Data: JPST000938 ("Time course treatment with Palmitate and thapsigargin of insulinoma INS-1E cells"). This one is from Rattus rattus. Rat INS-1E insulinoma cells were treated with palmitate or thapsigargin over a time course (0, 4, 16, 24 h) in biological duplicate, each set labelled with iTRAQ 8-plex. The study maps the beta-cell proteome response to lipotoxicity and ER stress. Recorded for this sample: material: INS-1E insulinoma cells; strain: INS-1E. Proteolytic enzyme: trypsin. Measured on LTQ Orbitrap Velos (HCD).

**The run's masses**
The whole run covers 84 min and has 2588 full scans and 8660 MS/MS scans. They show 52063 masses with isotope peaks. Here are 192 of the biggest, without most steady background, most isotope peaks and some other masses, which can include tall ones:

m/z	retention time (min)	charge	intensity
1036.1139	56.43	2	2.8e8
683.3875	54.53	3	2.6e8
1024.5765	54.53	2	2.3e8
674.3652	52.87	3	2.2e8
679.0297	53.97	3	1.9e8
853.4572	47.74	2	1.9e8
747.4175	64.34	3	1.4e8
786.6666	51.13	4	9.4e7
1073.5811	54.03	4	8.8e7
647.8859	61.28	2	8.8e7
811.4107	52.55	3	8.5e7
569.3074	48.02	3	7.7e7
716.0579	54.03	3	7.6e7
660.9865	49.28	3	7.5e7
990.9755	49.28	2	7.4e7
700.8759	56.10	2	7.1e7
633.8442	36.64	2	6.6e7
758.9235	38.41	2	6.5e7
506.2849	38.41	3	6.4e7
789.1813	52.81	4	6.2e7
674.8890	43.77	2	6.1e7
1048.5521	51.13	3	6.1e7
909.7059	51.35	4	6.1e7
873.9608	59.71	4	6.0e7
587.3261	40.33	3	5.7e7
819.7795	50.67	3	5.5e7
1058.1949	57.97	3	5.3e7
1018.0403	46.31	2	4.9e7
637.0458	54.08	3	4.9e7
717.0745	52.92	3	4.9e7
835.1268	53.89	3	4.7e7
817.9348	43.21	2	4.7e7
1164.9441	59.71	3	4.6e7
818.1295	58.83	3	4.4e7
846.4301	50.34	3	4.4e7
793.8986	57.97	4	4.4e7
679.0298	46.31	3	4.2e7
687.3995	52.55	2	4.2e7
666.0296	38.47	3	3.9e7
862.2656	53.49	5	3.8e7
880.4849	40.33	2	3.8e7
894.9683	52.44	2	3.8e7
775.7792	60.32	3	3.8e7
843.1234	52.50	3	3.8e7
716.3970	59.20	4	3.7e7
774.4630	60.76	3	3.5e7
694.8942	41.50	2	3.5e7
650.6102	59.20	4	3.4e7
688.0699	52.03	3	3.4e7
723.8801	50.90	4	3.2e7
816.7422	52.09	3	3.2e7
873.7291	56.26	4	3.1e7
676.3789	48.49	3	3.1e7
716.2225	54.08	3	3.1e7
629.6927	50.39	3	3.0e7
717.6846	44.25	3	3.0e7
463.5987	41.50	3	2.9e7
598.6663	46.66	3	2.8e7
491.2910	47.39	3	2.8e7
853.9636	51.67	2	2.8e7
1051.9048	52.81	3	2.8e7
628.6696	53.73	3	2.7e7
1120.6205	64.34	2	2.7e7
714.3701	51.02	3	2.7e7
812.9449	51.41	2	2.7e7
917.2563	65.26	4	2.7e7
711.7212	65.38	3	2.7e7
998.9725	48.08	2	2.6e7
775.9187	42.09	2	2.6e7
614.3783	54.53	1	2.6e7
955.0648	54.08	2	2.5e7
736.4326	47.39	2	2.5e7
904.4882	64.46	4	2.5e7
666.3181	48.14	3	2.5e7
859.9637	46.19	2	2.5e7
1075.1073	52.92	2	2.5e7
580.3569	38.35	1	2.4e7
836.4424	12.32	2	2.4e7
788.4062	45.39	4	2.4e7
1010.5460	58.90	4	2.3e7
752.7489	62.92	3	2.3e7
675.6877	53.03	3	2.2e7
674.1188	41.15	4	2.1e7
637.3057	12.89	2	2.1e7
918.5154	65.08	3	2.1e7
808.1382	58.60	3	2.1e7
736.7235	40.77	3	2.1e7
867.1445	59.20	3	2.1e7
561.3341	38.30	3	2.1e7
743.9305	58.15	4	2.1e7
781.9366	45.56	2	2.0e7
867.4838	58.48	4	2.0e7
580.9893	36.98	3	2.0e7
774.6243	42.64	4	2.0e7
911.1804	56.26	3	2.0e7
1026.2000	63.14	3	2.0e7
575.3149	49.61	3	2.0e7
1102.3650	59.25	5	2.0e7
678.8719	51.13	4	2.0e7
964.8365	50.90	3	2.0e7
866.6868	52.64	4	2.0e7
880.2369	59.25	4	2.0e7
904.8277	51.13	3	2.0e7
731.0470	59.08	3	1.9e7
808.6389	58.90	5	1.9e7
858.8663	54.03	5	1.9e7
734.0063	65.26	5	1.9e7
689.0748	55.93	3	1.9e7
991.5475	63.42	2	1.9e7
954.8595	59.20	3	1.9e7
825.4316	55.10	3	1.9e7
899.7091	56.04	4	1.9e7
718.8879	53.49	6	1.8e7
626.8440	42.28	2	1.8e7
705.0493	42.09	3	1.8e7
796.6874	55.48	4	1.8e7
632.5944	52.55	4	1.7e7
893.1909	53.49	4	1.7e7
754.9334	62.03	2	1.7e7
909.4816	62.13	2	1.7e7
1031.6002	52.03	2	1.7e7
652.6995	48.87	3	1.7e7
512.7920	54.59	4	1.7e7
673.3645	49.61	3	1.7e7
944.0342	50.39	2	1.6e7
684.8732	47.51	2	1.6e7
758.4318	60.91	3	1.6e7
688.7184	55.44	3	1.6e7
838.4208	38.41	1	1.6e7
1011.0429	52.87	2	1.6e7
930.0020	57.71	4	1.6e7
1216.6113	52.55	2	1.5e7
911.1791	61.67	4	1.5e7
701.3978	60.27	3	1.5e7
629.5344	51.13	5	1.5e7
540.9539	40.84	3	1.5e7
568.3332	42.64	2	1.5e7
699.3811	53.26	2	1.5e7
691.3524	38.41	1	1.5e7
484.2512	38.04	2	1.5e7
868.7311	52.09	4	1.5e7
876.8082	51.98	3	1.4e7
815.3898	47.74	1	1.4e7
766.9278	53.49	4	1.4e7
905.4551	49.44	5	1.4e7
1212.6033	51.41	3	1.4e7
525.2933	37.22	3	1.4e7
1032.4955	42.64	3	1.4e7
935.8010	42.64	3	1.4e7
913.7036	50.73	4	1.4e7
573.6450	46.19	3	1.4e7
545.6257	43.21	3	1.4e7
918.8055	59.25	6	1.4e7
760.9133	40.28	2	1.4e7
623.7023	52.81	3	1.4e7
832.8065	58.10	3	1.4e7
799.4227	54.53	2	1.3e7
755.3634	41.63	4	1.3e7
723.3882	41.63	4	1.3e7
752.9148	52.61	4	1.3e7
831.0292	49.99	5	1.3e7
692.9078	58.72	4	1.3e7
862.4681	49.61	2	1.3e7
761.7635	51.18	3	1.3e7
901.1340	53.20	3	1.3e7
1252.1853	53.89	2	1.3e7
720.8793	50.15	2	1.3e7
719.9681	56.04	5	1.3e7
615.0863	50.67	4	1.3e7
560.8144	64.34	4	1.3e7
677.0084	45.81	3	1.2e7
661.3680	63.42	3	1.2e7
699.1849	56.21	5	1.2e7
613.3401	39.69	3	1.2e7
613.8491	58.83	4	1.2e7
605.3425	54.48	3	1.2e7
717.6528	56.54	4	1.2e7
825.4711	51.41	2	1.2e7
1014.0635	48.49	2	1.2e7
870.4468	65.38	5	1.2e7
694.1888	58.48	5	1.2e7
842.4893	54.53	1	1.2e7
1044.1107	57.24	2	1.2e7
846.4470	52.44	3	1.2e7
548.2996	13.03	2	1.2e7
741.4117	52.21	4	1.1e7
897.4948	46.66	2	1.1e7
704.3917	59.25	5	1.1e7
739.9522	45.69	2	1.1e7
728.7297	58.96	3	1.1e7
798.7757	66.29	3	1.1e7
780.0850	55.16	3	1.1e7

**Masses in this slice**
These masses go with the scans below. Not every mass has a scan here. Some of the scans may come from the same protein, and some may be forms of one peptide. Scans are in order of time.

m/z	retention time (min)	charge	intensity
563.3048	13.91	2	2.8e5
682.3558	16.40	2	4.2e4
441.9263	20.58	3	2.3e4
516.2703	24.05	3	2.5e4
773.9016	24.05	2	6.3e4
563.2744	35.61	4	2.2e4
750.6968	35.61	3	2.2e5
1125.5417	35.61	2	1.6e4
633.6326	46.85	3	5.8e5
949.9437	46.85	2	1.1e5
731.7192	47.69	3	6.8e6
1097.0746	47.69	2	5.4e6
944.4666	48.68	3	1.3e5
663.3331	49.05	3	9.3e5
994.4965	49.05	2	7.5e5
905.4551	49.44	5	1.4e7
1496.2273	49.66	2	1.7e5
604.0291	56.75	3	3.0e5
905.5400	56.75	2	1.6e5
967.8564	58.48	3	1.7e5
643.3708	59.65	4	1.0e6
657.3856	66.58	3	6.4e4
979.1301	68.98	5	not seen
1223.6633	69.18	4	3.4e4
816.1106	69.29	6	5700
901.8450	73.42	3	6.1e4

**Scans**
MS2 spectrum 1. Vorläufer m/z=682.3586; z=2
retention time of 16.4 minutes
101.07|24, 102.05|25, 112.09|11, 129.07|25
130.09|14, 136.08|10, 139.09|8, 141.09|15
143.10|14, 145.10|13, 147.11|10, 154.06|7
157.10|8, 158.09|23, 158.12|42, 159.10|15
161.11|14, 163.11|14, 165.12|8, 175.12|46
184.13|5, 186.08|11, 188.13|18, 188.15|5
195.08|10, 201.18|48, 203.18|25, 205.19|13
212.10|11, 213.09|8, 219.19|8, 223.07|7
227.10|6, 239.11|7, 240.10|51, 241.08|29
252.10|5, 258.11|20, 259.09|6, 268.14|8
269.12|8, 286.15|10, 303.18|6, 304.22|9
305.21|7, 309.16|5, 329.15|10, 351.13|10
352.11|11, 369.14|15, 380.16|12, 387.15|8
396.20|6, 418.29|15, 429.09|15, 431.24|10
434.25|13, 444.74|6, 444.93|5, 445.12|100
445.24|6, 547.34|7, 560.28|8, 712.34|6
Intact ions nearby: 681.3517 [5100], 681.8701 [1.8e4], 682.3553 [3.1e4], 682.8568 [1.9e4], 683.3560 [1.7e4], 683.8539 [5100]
First choice: (+304.21)-LEQEEQQR
Probability correct: 90%
Next best: n/a
Source protein: Mitochondrial import inner membrane translocase subunit TIM50 (Timm50, D3ZJX5, Rattus norvegicus)
Peaks accounted for: imm Q 101.07; imm E 102.05; imm R-NH3 112.09; y1-NH3 158.09; y1 175.12; y2-NH3 286.15; y2 303.18; intact tag 305.21; b1 418.29; y3 431.24; b2 547.34; y4 560.28

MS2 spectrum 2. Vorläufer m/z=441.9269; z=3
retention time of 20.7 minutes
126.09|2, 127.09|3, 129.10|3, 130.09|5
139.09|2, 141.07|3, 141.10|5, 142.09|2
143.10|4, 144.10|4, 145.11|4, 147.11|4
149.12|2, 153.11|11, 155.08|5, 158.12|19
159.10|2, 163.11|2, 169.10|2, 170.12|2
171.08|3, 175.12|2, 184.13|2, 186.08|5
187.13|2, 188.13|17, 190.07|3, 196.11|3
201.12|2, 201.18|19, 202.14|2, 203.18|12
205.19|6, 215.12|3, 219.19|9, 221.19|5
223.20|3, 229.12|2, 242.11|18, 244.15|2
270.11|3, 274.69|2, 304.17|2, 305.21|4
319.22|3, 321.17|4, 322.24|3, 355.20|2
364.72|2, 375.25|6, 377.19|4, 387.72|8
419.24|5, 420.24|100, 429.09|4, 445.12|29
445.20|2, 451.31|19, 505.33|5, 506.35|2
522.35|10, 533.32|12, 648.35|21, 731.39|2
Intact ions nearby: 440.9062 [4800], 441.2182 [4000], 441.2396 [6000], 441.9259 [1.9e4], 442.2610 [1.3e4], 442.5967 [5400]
First choice: unknown

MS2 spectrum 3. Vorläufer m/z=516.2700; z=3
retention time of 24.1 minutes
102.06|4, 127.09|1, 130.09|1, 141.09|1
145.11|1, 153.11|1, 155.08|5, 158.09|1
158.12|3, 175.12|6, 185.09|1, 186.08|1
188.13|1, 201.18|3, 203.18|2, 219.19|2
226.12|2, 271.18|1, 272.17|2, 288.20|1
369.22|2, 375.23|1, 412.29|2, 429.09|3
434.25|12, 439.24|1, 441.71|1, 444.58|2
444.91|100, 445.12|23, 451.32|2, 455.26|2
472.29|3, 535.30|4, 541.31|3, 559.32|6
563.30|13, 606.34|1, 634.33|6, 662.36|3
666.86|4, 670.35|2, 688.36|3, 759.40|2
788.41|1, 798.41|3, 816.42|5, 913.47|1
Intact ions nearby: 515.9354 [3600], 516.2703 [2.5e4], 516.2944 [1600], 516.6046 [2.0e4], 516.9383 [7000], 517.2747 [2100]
First choice: (+304.21)-EEAPGAESPSLR
Probability correct: 99%
Next best: n/a
Source protein: Transmembrane and ubiquitin-like domain-containing protein 1 (Tmub1, Q53AQ4, Rattus norvegicus)
Peaks accounted for: imm E 102.06; y1-NH3 158.09; y1 175.12; internal APG 226.12; y2-NH3 271.18; y2 288.20; y3 375.23; b1 434.25; y4-NH3 455.26; y4 472.29; a2 535.30; y5-H2O 541.31; y5 559.32; b2 563.30; a3 606.34; b3 634.33; y6-H2O 670.35; y6 688.36; y7 759.40; b5 788.41; y8-H2O 798.41; y8 816.42; y9 913.47

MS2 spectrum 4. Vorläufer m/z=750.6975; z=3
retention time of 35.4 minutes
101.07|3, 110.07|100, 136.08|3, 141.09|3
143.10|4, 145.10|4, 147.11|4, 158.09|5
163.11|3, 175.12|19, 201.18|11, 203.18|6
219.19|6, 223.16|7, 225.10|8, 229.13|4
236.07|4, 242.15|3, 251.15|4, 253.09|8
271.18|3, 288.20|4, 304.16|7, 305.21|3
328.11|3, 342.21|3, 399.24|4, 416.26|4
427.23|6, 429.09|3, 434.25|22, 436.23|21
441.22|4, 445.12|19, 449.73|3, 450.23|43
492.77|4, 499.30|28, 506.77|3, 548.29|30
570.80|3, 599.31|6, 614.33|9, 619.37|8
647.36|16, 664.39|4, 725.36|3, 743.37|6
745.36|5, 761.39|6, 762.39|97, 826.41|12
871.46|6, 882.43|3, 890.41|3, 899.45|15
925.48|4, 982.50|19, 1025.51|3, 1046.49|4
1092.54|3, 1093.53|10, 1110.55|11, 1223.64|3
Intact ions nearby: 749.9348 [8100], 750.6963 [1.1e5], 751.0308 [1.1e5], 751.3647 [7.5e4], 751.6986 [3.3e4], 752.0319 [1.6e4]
First choice: (+304.21)-ENVDHIQGVM(+15.99)EDM(+15.99)QLR
Probability correct: 99%
Next best: n/a
Source protein: SEC14 domain and spectrin repeat-containing protein 1 (Sestd1, B5DFL9, Rattus norvegicus)
Peaks accounted for: imm Q 101.07; imm H 110.07; y1-NH3 158.09; y1 175.12; internal HI-CO 223.16; internal DH-CO 225.10; internal IQ 242.15; internal HI 251.15; internal DH 253.09; y2-NH3 271.18; y2 288.20; intact tag 305.21; y3-NH3 399.24; y3 416.26; b1 434.25; internal HIQG 436.23; b5-H2O++ 441.22; b5++ 450.23; y4-CH4SO 499.30; b6++ 506.77; b2 548.29; b7++ 570.80; b8++ 599.31; y5-CH4SO 614.33; a3 619.37; b3 647.36; y6-CH4SO 743.37; b4-NH3 745.36; b4 762.39; a5 871.46; b5-NH3 882.43; y7-CH4SO 890.41; b5 899.45; y9-CH4SO 1046.49

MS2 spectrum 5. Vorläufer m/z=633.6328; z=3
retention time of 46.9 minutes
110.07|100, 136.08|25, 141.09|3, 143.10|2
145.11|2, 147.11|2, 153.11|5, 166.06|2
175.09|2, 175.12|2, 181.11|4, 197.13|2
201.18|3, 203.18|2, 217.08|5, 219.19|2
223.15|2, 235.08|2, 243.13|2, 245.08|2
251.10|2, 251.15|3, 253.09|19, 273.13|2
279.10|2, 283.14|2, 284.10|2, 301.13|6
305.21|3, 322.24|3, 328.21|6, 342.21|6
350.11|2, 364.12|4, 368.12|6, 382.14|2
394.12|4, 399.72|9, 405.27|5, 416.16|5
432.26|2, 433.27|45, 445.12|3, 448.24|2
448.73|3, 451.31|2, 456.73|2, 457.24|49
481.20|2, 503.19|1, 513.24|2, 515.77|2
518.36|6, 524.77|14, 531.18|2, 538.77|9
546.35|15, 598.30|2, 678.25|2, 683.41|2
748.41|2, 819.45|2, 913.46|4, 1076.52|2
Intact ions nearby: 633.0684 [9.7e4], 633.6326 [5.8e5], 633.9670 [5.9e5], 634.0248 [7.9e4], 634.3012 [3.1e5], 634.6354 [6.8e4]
First choice: (+304.21)-QLHDDYFYHDEL
Probability correct: 99%
Next best: n/a
Source protein: Reticulocalbin-2 (Rcn2, Q62703, Rattus norvegicus)
Peaks accounted for: imm H 110.07; imm Y 136.08; internal DE-CO 217.08; internal LH-CO 223.15; y2-H2O 243.13; internal DE 245.08; internal DY-CO 251.10; internal LH 251.15; internal HD 253.09; internal YH-CO 273.13; internal DY 279.10; internal YH 301.13; intact tag 305.21; b3++ 342.21; internal HDE-H2O 364.12; internal HDD 368.12; internal HDE 382.14; internal DDY 394.12; b4++ 399.72; a1 405.27; internal YHD 416.16; b1 433.27; b5-H2O++ 448.24; b5-NH3++ 448.73; b5++ 457.24; internal LHDD 481.20; a2 518.36; internal HDDY 531.18; b6++ 538.77; b2 546.35; b3 683.41; b5 913.46; b6 1076.52

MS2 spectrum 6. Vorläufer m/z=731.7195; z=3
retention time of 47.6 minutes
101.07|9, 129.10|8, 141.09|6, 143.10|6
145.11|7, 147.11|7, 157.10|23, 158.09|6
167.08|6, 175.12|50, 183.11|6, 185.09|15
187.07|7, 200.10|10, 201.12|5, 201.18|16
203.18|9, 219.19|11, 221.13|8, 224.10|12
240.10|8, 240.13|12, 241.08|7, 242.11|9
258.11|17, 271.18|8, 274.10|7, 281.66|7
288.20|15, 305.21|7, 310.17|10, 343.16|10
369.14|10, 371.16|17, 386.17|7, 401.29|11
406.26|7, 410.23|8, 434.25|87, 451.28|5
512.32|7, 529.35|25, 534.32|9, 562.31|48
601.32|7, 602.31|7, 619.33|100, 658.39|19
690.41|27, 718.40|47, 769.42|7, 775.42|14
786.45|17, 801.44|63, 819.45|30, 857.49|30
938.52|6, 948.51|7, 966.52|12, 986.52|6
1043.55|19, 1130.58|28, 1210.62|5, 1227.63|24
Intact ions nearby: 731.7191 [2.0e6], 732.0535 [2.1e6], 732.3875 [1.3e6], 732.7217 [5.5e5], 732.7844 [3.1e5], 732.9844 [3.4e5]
First choice: (+304.21)-EQGVTFPSGEAQEQLIR
Probability correct: 99%
Next best: n/a
Source protein: Fatty acid synthase (Fasn, P12785, Rattus norvegicus)
Peaks accounted for: imm Q 101.07; internal GV-CO 129.10; internal GV 157.10; y1-NH3 158.09; internal PS-H2O 167.08; y1 175.12; internal VT-H2O 183.11; internal PS 185.09; internal GE 187.07; internal AQ 200.10; internal VT 201.12; internal PSG-H2O 224.10; internal QE-H2O 240.10; internal PSG 242.11; internal QE 258.11; y2-NH3 271.18; internal SGE 274.10; y2 288.20; intact tag 305.21; internal PSGE 371.16; internal QEQ 386.17; y3 401.29; a1 406.26; b1 434.25; y4-NH3 512.32; y4 529.35; a2 534.32; b2 562.31; b3-H2O 601.32; b3-NH3 602.31; b3 619.33; y5 658.39; a4 690.41; b4 718.40; y6-NH3 769.42; y6 786.45; b5-H2O 801.44; b5 819.45; y7 857.49; a6 938.52; b6-H2O 948.51; b6 966.52; y8 986.52; y9 1043.55; y10 1130.58; y11-NH3 1210.62; y11 1227.63

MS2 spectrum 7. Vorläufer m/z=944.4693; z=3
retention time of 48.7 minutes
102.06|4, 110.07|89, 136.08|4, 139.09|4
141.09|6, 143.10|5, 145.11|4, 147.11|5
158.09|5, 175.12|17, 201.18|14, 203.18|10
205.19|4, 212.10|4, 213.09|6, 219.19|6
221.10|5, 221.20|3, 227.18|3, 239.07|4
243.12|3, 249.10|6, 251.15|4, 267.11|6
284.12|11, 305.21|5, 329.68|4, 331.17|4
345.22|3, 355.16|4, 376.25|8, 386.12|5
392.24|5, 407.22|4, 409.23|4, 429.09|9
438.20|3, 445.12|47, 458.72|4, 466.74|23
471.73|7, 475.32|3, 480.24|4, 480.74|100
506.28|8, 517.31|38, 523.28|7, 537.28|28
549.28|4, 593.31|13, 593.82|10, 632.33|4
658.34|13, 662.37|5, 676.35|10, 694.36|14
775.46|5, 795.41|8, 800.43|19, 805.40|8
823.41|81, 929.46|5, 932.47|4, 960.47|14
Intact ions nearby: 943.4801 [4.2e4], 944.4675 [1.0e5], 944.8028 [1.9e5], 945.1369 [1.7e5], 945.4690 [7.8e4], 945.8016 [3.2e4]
First choice: (+304.21)-SNSTEHLLEAASGATEEPADATLGR
Probability correct: 99%
Next best: n/a
Source protein: SH2B adapter protein 2 (Sh2b2, Q9Z200, Rattus norvegicus)
Peaks accounted for: imm E 102.06; imm H 110.07; y1-NH3 158.09; y1 175.12; internal LL 227.18; internal EH-H2O 249.10; internal HL 251.15; internal EH 267.11; internal PAD 284.12; intact tag 305.21; y3 345.22; internal PADA 355.16; b1 392.24; b6-H2O++ 471.73; b6++ 480.74; b2 506.28; y5 517.31; b7++ 537.28; b3 593.31; b8++ 593.82; y6 632.33; b9++ 658.34; b4-H2O 676.35; b4 694.36; a5 795.41; y8 800.43; b5-H2O 805.40; b5 823.41; y9 929.46; a6 932.47; b6 960.47

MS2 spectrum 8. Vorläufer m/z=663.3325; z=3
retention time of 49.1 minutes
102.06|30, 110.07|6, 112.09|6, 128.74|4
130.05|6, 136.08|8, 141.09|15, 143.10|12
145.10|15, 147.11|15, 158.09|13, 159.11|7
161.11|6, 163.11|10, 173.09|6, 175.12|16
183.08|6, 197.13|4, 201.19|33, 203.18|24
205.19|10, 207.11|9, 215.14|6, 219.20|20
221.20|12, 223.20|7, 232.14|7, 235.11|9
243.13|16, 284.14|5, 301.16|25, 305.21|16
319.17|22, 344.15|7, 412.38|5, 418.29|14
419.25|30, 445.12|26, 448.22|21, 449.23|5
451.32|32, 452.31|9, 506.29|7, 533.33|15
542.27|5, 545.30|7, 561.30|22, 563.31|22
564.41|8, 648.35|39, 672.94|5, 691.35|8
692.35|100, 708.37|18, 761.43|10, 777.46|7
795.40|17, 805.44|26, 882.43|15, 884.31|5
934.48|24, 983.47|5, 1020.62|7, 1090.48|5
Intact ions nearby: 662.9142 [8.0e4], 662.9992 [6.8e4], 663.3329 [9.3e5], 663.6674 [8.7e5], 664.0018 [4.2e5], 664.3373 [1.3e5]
First choice: (+304.21)-NSGELEATSSFLESGR
Probability correct: 99%
Next best: n/a
Source protein: Telomeric repeat-binding factor 2-interacting protein 1 (Terf2ip, Q5EAN7, Rattus norvegicus)
Peaks accounted for: imm E 102.06; imm R-NH3 112.09; y1-NH3 158.09; internal AT 173.09; y1 175.12; internal SF-CO 207.11; internal EL-CO 215.14; y2 232.14; internal SF 235.11; internal EL 243.13; y3-H2O 301.16; intact tag 305.21; y3 319.17; b1 419.25; y4 448.22; b2 506.29; b3-H2O 545.30; y5 561.30; b3 563.31; b4 692.35; y6 708.37; y7 795.40; b5 805.44; y8 882.43; b6 934.48; y9 983.47

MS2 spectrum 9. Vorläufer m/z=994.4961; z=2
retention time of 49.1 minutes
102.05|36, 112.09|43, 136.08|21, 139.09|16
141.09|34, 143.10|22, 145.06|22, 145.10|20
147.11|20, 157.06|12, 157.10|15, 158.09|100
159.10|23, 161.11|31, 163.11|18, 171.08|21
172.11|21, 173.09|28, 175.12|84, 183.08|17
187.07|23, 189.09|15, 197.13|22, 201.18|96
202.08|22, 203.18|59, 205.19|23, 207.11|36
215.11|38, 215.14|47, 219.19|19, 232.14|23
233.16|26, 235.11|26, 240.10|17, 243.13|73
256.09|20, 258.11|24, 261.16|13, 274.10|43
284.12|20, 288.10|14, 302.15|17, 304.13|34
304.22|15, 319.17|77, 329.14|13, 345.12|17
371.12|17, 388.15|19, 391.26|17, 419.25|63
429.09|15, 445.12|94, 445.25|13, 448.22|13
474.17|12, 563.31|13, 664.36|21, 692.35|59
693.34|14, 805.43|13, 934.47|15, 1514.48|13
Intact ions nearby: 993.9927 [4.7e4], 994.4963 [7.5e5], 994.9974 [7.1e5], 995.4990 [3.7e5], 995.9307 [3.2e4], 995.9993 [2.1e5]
Same neutral mass as scan 8, at another charge and at about the same time. Shared peaks include that scan's b3, b4, b5, b6, y1, y2, y3 and y4.
First choice: (+304.21)-NSGELEATSSFLESGR
Probability correct: 99%
Next best: n/a
Source protein: Telomeric repeat-binding factor 2-interacting protein 1 (Terf2ip, Q5EAN7, Rattus norvegicus)
Peaks accounted for: imm E 102.05; imm R-NH3 112.09; y1-NH3 158.09; y1 175.12; y2-NH3 215.11; y2 232.14; internal SGE-H2O 256.09; internal SGE 274.10; y3-NH3 302.15; y3 319.17; a1 391.26; b1 419.25; y4 448.22; b3 563.31; a4 664.36; b4 692.35; b5 805.43; b6 934.47

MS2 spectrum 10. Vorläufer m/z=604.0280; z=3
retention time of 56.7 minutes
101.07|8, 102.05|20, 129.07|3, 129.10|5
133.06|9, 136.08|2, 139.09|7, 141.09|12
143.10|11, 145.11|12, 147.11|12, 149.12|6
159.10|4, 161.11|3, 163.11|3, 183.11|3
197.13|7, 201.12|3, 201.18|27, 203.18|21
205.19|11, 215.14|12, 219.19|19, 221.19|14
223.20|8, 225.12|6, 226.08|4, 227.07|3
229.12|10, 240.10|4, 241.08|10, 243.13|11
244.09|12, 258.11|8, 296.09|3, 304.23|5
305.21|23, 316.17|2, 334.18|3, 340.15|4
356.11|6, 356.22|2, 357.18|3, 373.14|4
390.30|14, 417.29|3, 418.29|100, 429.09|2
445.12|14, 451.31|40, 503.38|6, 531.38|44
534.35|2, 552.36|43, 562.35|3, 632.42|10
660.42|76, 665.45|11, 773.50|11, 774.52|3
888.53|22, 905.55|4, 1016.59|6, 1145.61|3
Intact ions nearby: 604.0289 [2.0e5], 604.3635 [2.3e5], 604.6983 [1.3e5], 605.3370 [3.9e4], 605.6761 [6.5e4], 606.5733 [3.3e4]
First choice: (+304.21)-ILELDQELTK(+304.21)
Probability correct: 99%
Next best: n/a
Source protein: DNA repair protein RAD50 (Rad50, Q9JIL8, Rattus norvegicus)
Peaks accounted for: imm Q 101.07; imm E 102.05; internal LT-H2O 197.13; internal LD-CO 201.12; internal LT 215.14; internal LE-H2O 225.12; internal LD 229.12; internal QE-H2O 240.10; internal LE 243.13; internal DQ 244.09; internal QE 258.11; intact tag 305.21; internal LEL 356.22; internal LDQ 357.18; internal DQE 373.14; a1 390.30; b1 418.29; y1 451.31; a2 503.38; b2 531.38; y2-H2O 534.35; y2 552.36; a3 632.42; b3 660.42; y3 665.45; b4 773.50; b4 isotope 774.52; b5 888.53; b6 1016.59; b7 1145.61

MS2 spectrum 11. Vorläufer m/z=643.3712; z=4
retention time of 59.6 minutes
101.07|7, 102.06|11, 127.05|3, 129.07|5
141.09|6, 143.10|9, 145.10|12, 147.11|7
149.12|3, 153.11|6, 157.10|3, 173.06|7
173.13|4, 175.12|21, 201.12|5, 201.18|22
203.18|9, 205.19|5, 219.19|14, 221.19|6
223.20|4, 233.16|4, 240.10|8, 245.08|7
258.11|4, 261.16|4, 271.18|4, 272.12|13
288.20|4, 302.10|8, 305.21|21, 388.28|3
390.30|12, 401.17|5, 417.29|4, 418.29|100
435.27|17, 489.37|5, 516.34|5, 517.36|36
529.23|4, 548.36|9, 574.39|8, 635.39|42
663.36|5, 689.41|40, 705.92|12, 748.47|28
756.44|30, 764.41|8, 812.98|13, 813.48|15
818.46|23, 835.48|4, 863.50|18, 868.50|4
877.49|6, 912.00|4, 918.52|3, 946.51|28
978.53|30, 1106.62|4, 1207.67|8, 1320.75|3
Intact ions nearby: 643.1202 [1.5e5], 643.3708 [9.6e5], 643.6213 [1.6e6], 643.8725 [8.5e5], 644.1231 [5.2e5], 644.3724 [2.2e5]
First choice: (+304.21)-IVGDEQLTK(+304.21)DDISIFLR
Probability correct: 99%
Next best: n/a
Source protein: Ataxin-10 (Atxn10, Q9ER24, Rattus norvegicus)
Peaks accounted for: imm Q 101.07; imm E 102.06; internal VG 157.10; internal GD 173.06; internal IS-CO 173.13; y1 175.12; internal IS 201.12; internal IF-CO 233.16; internal EQ-H2O 240.10; internal DE 245.08; internal EQ 258.11; internal IF 261.16; y2-NH3 271.18; internal VGD 272.12; y2 288.20; internal GDE 302.10; intact tag 305.21; a1 390.30; internal VGDE 401.17; b1 418.29; y3 435.27; a2 489.37; b2 517.36; y4 548.36; b3 574.39; y5 635.39; internal K(+304.21)DD 663.36; b4 689.41; y9++ 705.92; y6 748.47; y10++ 756.44; internal TK(+304.21)DD 764.41; y11++ 812.98; y11++ isotope 813.48; b5 818.46; y7 863.50; y12-NH3++ 868.50; b11++ 912.00; a6 918.52; b6 946.51; y8 978.53

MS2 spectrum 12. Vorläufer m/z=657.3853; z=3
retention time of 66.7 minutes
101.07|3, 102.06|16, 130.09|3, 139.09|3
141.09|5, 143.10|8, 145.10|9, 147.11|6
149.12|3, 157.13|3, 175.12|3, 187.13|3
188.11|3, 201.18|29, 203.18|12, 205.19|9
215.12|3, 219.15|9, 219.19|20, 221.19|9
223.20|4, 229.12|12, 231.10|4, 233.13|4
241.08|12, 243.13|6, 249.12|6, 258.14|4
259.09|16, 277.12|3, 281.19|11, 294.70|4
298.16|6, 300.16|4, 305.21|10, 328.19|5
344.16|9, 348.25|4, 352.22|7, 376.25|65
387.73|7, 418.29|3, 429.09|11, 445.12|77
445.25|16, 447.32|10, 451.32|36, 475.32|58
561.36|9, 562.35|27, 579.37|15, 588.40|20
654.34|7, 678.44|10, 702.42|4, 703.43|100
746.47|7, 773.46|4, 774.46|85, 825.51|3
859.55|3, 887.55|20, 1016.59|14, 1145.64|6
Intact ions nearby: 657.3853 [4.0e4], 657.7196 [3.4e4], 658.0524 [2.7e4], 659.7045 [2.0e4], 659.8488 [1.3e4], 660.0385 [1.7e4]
First choice: (+304.21)-AVLDAIEEFVQK(+304.21)
Probability correct: 99%
Next best: n/a
Source protein: Poly [ADP-ribose] polymerase (Parp14, F1LZ05, Rattus norvegicus)
Peaks accounted for: imm Q 101.07; imm E 102.06; internal LD 229.12; internal EE-CO 231.10; internal EE-H2O 241.08; internal IE 243.13; internal EF-CO 249.12; internal EE 259.09; internal EF 277.12; internal LDA 300.16; intact tag 305.21; internal VLD 328.19; a1 348.25; b1 376.25; a2 447.32; y1 451.32; b2 475.32; y2-H2O 561.36; y2-NH3 562.35; y2 579.37; b3 588.40; y3 678.44; b4 703.43; a5 746.47; b5 774.46; y4 825.51; a6 859.55; b6 887.55; b7 1016.59; b8 1145.64

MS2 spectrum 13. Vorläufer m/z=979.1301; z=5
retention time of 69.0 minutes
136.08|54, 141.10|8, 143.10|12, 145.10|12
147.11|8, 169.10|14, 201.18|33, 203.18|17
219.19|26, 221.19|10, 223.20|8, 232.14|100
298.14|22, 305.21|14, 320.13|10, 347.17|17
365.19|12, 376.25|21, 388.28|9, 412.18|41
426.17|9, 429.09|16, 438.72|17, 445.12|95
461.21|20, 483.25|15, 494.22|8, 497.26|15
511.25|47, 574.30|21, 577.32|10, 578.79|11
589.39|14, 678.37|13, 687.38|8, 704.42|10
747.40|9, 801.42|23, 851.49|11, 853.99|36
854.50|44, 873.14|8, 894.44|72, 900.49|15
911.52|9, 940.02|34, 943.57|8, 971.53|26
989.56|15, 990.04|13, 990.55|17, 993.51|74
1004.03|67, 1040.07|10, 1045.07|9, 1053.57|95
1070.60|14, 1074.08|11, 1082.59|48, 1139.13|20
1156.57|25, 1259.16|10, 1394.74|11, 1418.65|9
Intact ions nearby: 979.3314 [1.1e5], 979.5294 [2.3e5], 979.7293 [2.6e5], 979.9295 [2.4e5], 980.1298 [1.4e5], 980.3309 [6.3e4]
First choice: (+304.21)-ASNTSEVYFDGVK(+304.21)VPAENVLGEVGDGFK(+304.21)VAVNILNNGR
Probability correct: 90%
Next best: n/a
Source protein: Very long-chain specific acyl-CoA dehydrogenase, mitochondrial (Acadvl, P45953, Rattus norvegicus)
Peaks accounted for: imm Y 136.08; y2 232.14; internal PAE 298.14; intact tag 305.21; internal FDG 320.13; b1 376.25; internal PAEN 412.18; internal YFD 426.17; internal PAENV 511.25; b3 577.32; internal GVK(+304.21) 589.39; b4 678.37; internal DGVK(+304.21) 704.42; b5-H2O 747.40; b6 894.44; b7 993.51; b13++ 1004.03; b14-NH3++ 1045.07; b14++ 1053.57; b8 1156.57; b18++ 1259.16; b10 1418.65

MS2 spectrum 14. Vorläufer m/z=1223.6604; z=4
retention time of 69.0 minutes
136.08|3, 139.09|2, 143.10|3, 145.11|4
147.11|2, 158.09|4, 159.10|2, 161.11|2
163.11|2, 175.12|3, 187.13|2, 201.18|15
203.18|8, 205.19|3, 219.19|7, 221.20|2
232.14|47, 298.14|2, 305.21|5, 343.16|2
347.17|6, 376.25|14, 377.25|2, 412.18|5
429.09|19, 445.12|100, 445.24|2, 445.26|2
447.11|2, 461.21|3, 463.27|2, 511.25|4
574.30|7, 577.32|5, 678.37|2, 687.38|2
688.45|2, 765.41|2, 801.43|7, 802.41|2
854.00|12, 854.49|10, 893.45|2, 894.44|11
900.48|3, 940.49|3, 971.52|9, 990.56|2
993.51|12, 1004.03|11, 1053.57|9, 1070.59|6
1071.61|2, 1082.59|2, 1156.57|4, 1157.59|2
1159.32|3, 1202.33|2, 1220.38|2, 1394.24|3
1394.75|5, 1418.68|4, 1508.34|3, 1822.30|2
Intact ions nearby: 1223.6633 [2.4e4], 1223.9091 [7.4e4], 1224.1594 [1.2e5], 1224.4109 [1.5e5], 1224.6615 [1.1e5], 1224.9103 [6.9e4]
The same neutral mass as scan 13, in a different charge state and at about the same time. Recurring here: scan 13's b4, b6, b7, b8, b10, b13++, b14++ and y2.
First choice: (+304.21)-ASNTSEVYFDGVK(+304.21)VPAENVLGEVGDGFK(+304.21)VAVNILNNGR
Probability correct: 90%
Next best: n/a
Source protein: Very long-chain specific acyl-CoA dehydrogenase, mitochondrial (Acadvl, P45953, Rattus norvegicus)
Peaks accounted for: imm Y 136.08; y1-NH3 158.09; y1 175.12; y2 232.14; internal PAE 298.14; intact tag 305.21; internal ENV 343.16; b1 376.25; b1 isotope 377.25; internal PAEN 412.18; b2 463.27; internal PAENV 511.25; b3 577.32; b4 678.37; b5 765.41; b6 894.44; b7 993.51; b13++ 1004.03; b14++ 1053.57; b8 1156.57; b8 isotope 1157.59; b10 1418.68

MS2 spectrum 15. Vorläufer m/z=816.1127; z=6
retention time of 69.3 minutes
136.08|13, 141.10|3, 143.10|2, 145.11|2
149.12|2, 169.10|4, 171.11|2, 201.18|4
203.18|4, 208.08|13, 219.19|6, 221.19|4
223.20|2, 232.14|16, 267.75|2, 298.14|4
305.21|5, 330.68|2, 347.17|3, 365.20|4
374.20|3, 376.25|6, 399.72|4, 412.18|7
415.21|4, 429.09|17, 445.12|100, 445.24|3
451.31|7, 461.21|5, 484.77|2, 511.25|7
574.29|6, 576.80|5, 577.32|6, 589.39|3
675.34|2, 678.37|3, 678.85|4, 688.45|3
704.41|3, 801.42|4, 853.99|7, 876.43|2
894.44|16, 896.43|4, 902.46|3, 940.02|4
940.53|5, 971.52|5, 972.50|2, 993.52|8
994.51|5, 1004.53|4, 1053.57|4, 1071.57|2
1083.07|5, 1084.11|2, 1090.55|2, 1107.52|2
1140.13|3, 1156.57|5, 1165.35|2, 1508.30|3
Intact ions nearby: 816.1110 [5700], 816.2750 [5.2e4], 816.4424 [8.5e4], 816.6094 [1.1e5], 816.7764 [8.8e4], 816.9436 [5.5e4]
The same neutral mass as scan 13, in a different charge state and at about the same time. Shared peaks include that scan's b1, b3, b4, b6, b7, b8, b14++ and y2.
First choice: (+304.21)-ASNTSEVYFDGVK(+304.21)VPAENVLGEVGDGFK(+304.21)VAVNILNNGR
Probability correct: 60%
Next best: other, probability 40%
Source protein: Very long-chain specific acyl-CoA dehydrogenase, mitochondrial (Acadvl, P45953, Rattus norvegicus), if the peptide is right
Peaks accounted for: imm Y 136.08; y2 232.14; intact tag 305.21; b1 376.25; b3 577.32; b4 678.37; b6-H2O 876.43; b6 894.44; b7 993.52; b7 isotope 994.51; b14++ 1053.57; b8 1156.57

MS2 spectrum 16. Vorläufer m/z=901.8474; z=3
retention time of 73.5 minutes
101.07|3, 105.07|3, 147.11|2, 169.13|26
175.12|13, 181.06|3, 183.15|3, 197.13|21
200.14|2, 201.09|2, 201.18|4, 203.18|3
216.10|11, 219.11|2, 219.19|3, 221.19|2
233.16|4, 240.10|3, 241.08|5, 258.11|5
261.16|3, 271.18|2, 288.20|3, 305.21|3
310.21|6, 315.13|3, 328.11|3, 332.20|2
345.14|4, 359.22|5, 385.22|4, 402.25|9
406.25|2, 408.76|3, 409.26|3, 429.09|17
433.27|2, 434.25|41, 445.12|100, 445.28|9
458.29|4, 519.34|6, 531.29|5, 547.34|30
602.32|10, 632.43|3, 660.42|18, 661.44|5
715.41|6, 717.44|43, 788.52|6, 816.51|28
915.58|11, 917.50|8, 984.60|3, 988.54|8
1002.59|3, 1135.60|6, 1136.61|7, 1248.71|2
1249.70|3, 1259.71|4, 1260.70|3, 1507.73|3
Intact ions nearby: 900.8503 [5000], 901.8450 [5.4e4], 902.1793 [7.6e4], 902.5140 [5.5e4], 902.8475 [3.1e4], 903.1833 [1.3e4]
First choice: (+304.21)-EIIGVVSQEPVLFATTIAENIR
Probability correct: 99%
Next best: n/a
Source protein: ATP-dependent translocase ABCB1 (Abcb1, P43245, Rattus norvegicus)
Peaks accounted for: imm Q 101.07; internal PV-CO 169.13; y1 175.12; internal PV 197.13; internal AE 201.09; internal SQ 216.10; internal FA 219.11; internal LF-CO 233.16; internal QE-H2O 240.10; internal QE 258.11; internal LF 261.16; y2-NH3 271.18; y2 288.20; intact tag 305.21; internal PVL 310.21; internal AEN 315.13; internal LFA 332.20; internal SQE 345.14; y3-NH3 385.22; y3 402.25; a1 406.25; b1 434.25; a2 519.34; y4 531.29; b2 547.34; y5 602.32; a3 632.43; b3 660.42; b3 isotope 661.44; y6 715.41; b4 717.44; a5 788.52; b5 816.51; b6 915.58; y8 917.50; b7-H2O 984.60; y9 988.54; y10 1135.60; y10 isotope 1136.61; y11 1248.71; y11 isotope 1249.70; b9 1259.71; b9 isotope 1260.70

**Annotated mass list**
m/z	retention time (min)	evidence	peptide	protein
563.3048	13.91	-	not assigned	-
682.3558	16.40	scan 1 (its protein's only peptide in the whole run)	(+304.21)-LEQEEQQR	Timm50 (rests on one peptide)
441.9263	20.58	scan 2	not assigned	-
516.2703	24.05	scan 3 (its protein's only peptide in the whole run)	(+304.21)-EEAPGAESPSLR	Tmub1 (rests on one peptide)
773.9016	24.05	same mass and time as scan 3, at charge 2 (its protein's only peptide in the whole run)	(+304.21)-EEAPGAESPSLR	Tmub1 (rests on one peptide)
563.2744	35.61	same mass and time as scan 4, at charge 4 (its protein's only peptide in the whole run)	(+304.21)-ENVDHIQGVM(+15.99)EDM(+15.99)QLR	Sestd1 (rests on one peptide)
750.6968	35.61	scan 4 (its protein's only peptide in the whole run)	(+304.21)-ENVDHIQGVM(+15.99)EDM(+15.99)QLR	Sestd1 (rests on one peptide)
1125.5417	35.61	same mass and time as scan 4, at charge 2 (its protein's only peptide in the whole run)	(+304.21)-ENVDHIQGVM(+15.99)EDM(+15.99)QLR	Sestd1 (rests on one peptide)
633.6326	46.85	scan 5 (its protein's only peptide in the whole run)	(+304.21)-QLHDDYFYHDEL	Rcn2 (rests on one peptide)
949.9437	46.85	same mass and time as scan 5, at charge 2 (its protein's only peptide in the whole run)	(+304.21)-QLHDDYFYHDEL	Rcn2 (rests on one peptide)
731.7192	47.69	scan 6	(+304.21)-EQGVTFPSGEAQEQLIR	Fasn
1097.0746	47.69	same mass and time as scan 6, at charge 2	(+304.21)-EQGVTFPSGEAQEQLIR	Fasn
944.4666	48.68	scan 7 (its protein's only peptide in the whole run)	(+304.21)-SNSTEHLLEAASGATEEPADATLGR	Sh2b2 (rests on one peptide)
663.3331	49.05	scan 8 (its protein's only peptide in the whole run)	(+304.21)-NSGELEATSSFLESGR	Terf2ip (rests on one peptide)
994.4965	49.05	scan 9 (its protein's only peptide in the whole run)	(+304.21)-NSGELEATSSFLESGR	Terf2ip (rests on one peptide)
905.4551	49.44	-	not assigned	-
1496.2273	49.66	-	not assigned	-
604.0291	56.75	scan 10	(+304.21)-ILELDQELTK(+304.21)	Rad50
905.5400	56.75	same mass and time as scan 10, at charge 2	(+304.21)-ILELDQELTK(+304.21)	Rad50
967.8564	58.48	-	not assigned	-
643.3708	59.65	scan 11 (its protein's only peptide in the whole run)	(+304.21)-IVGDEQLTK(+304.21)DDISIFLR	Atxn10 (rests on one peptide)
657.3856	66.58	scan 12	(+304.21)-AVLDAIEEFVQK(+304.21)	Parp14
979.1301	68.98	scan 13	(+304.21)-ASNTSEVYFDGVK(+304.21)VPAENVLGEVGDGFK(+304.21)VAVNILNNGR	Acadvl
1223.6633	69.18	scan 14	(+304.21)-ASNTSEVYFDGVK(+304.21)VPAENVLGEVGDGFK(+304.21)VAVNILNNGR	Acadvl
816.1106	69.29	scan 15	(+304.21)-ASNTSEVYFDGVK(+304.21)VPAENVLGEVGDGFK(+304.21)VAVNILNNGR (uncertain)	Acadvl, if the peptide is right
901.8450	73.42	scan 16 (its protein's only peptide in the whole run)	(+304.21)-EIIGVVSQEPVLFATTIAENIR	Abcb1 (rests on one peptide)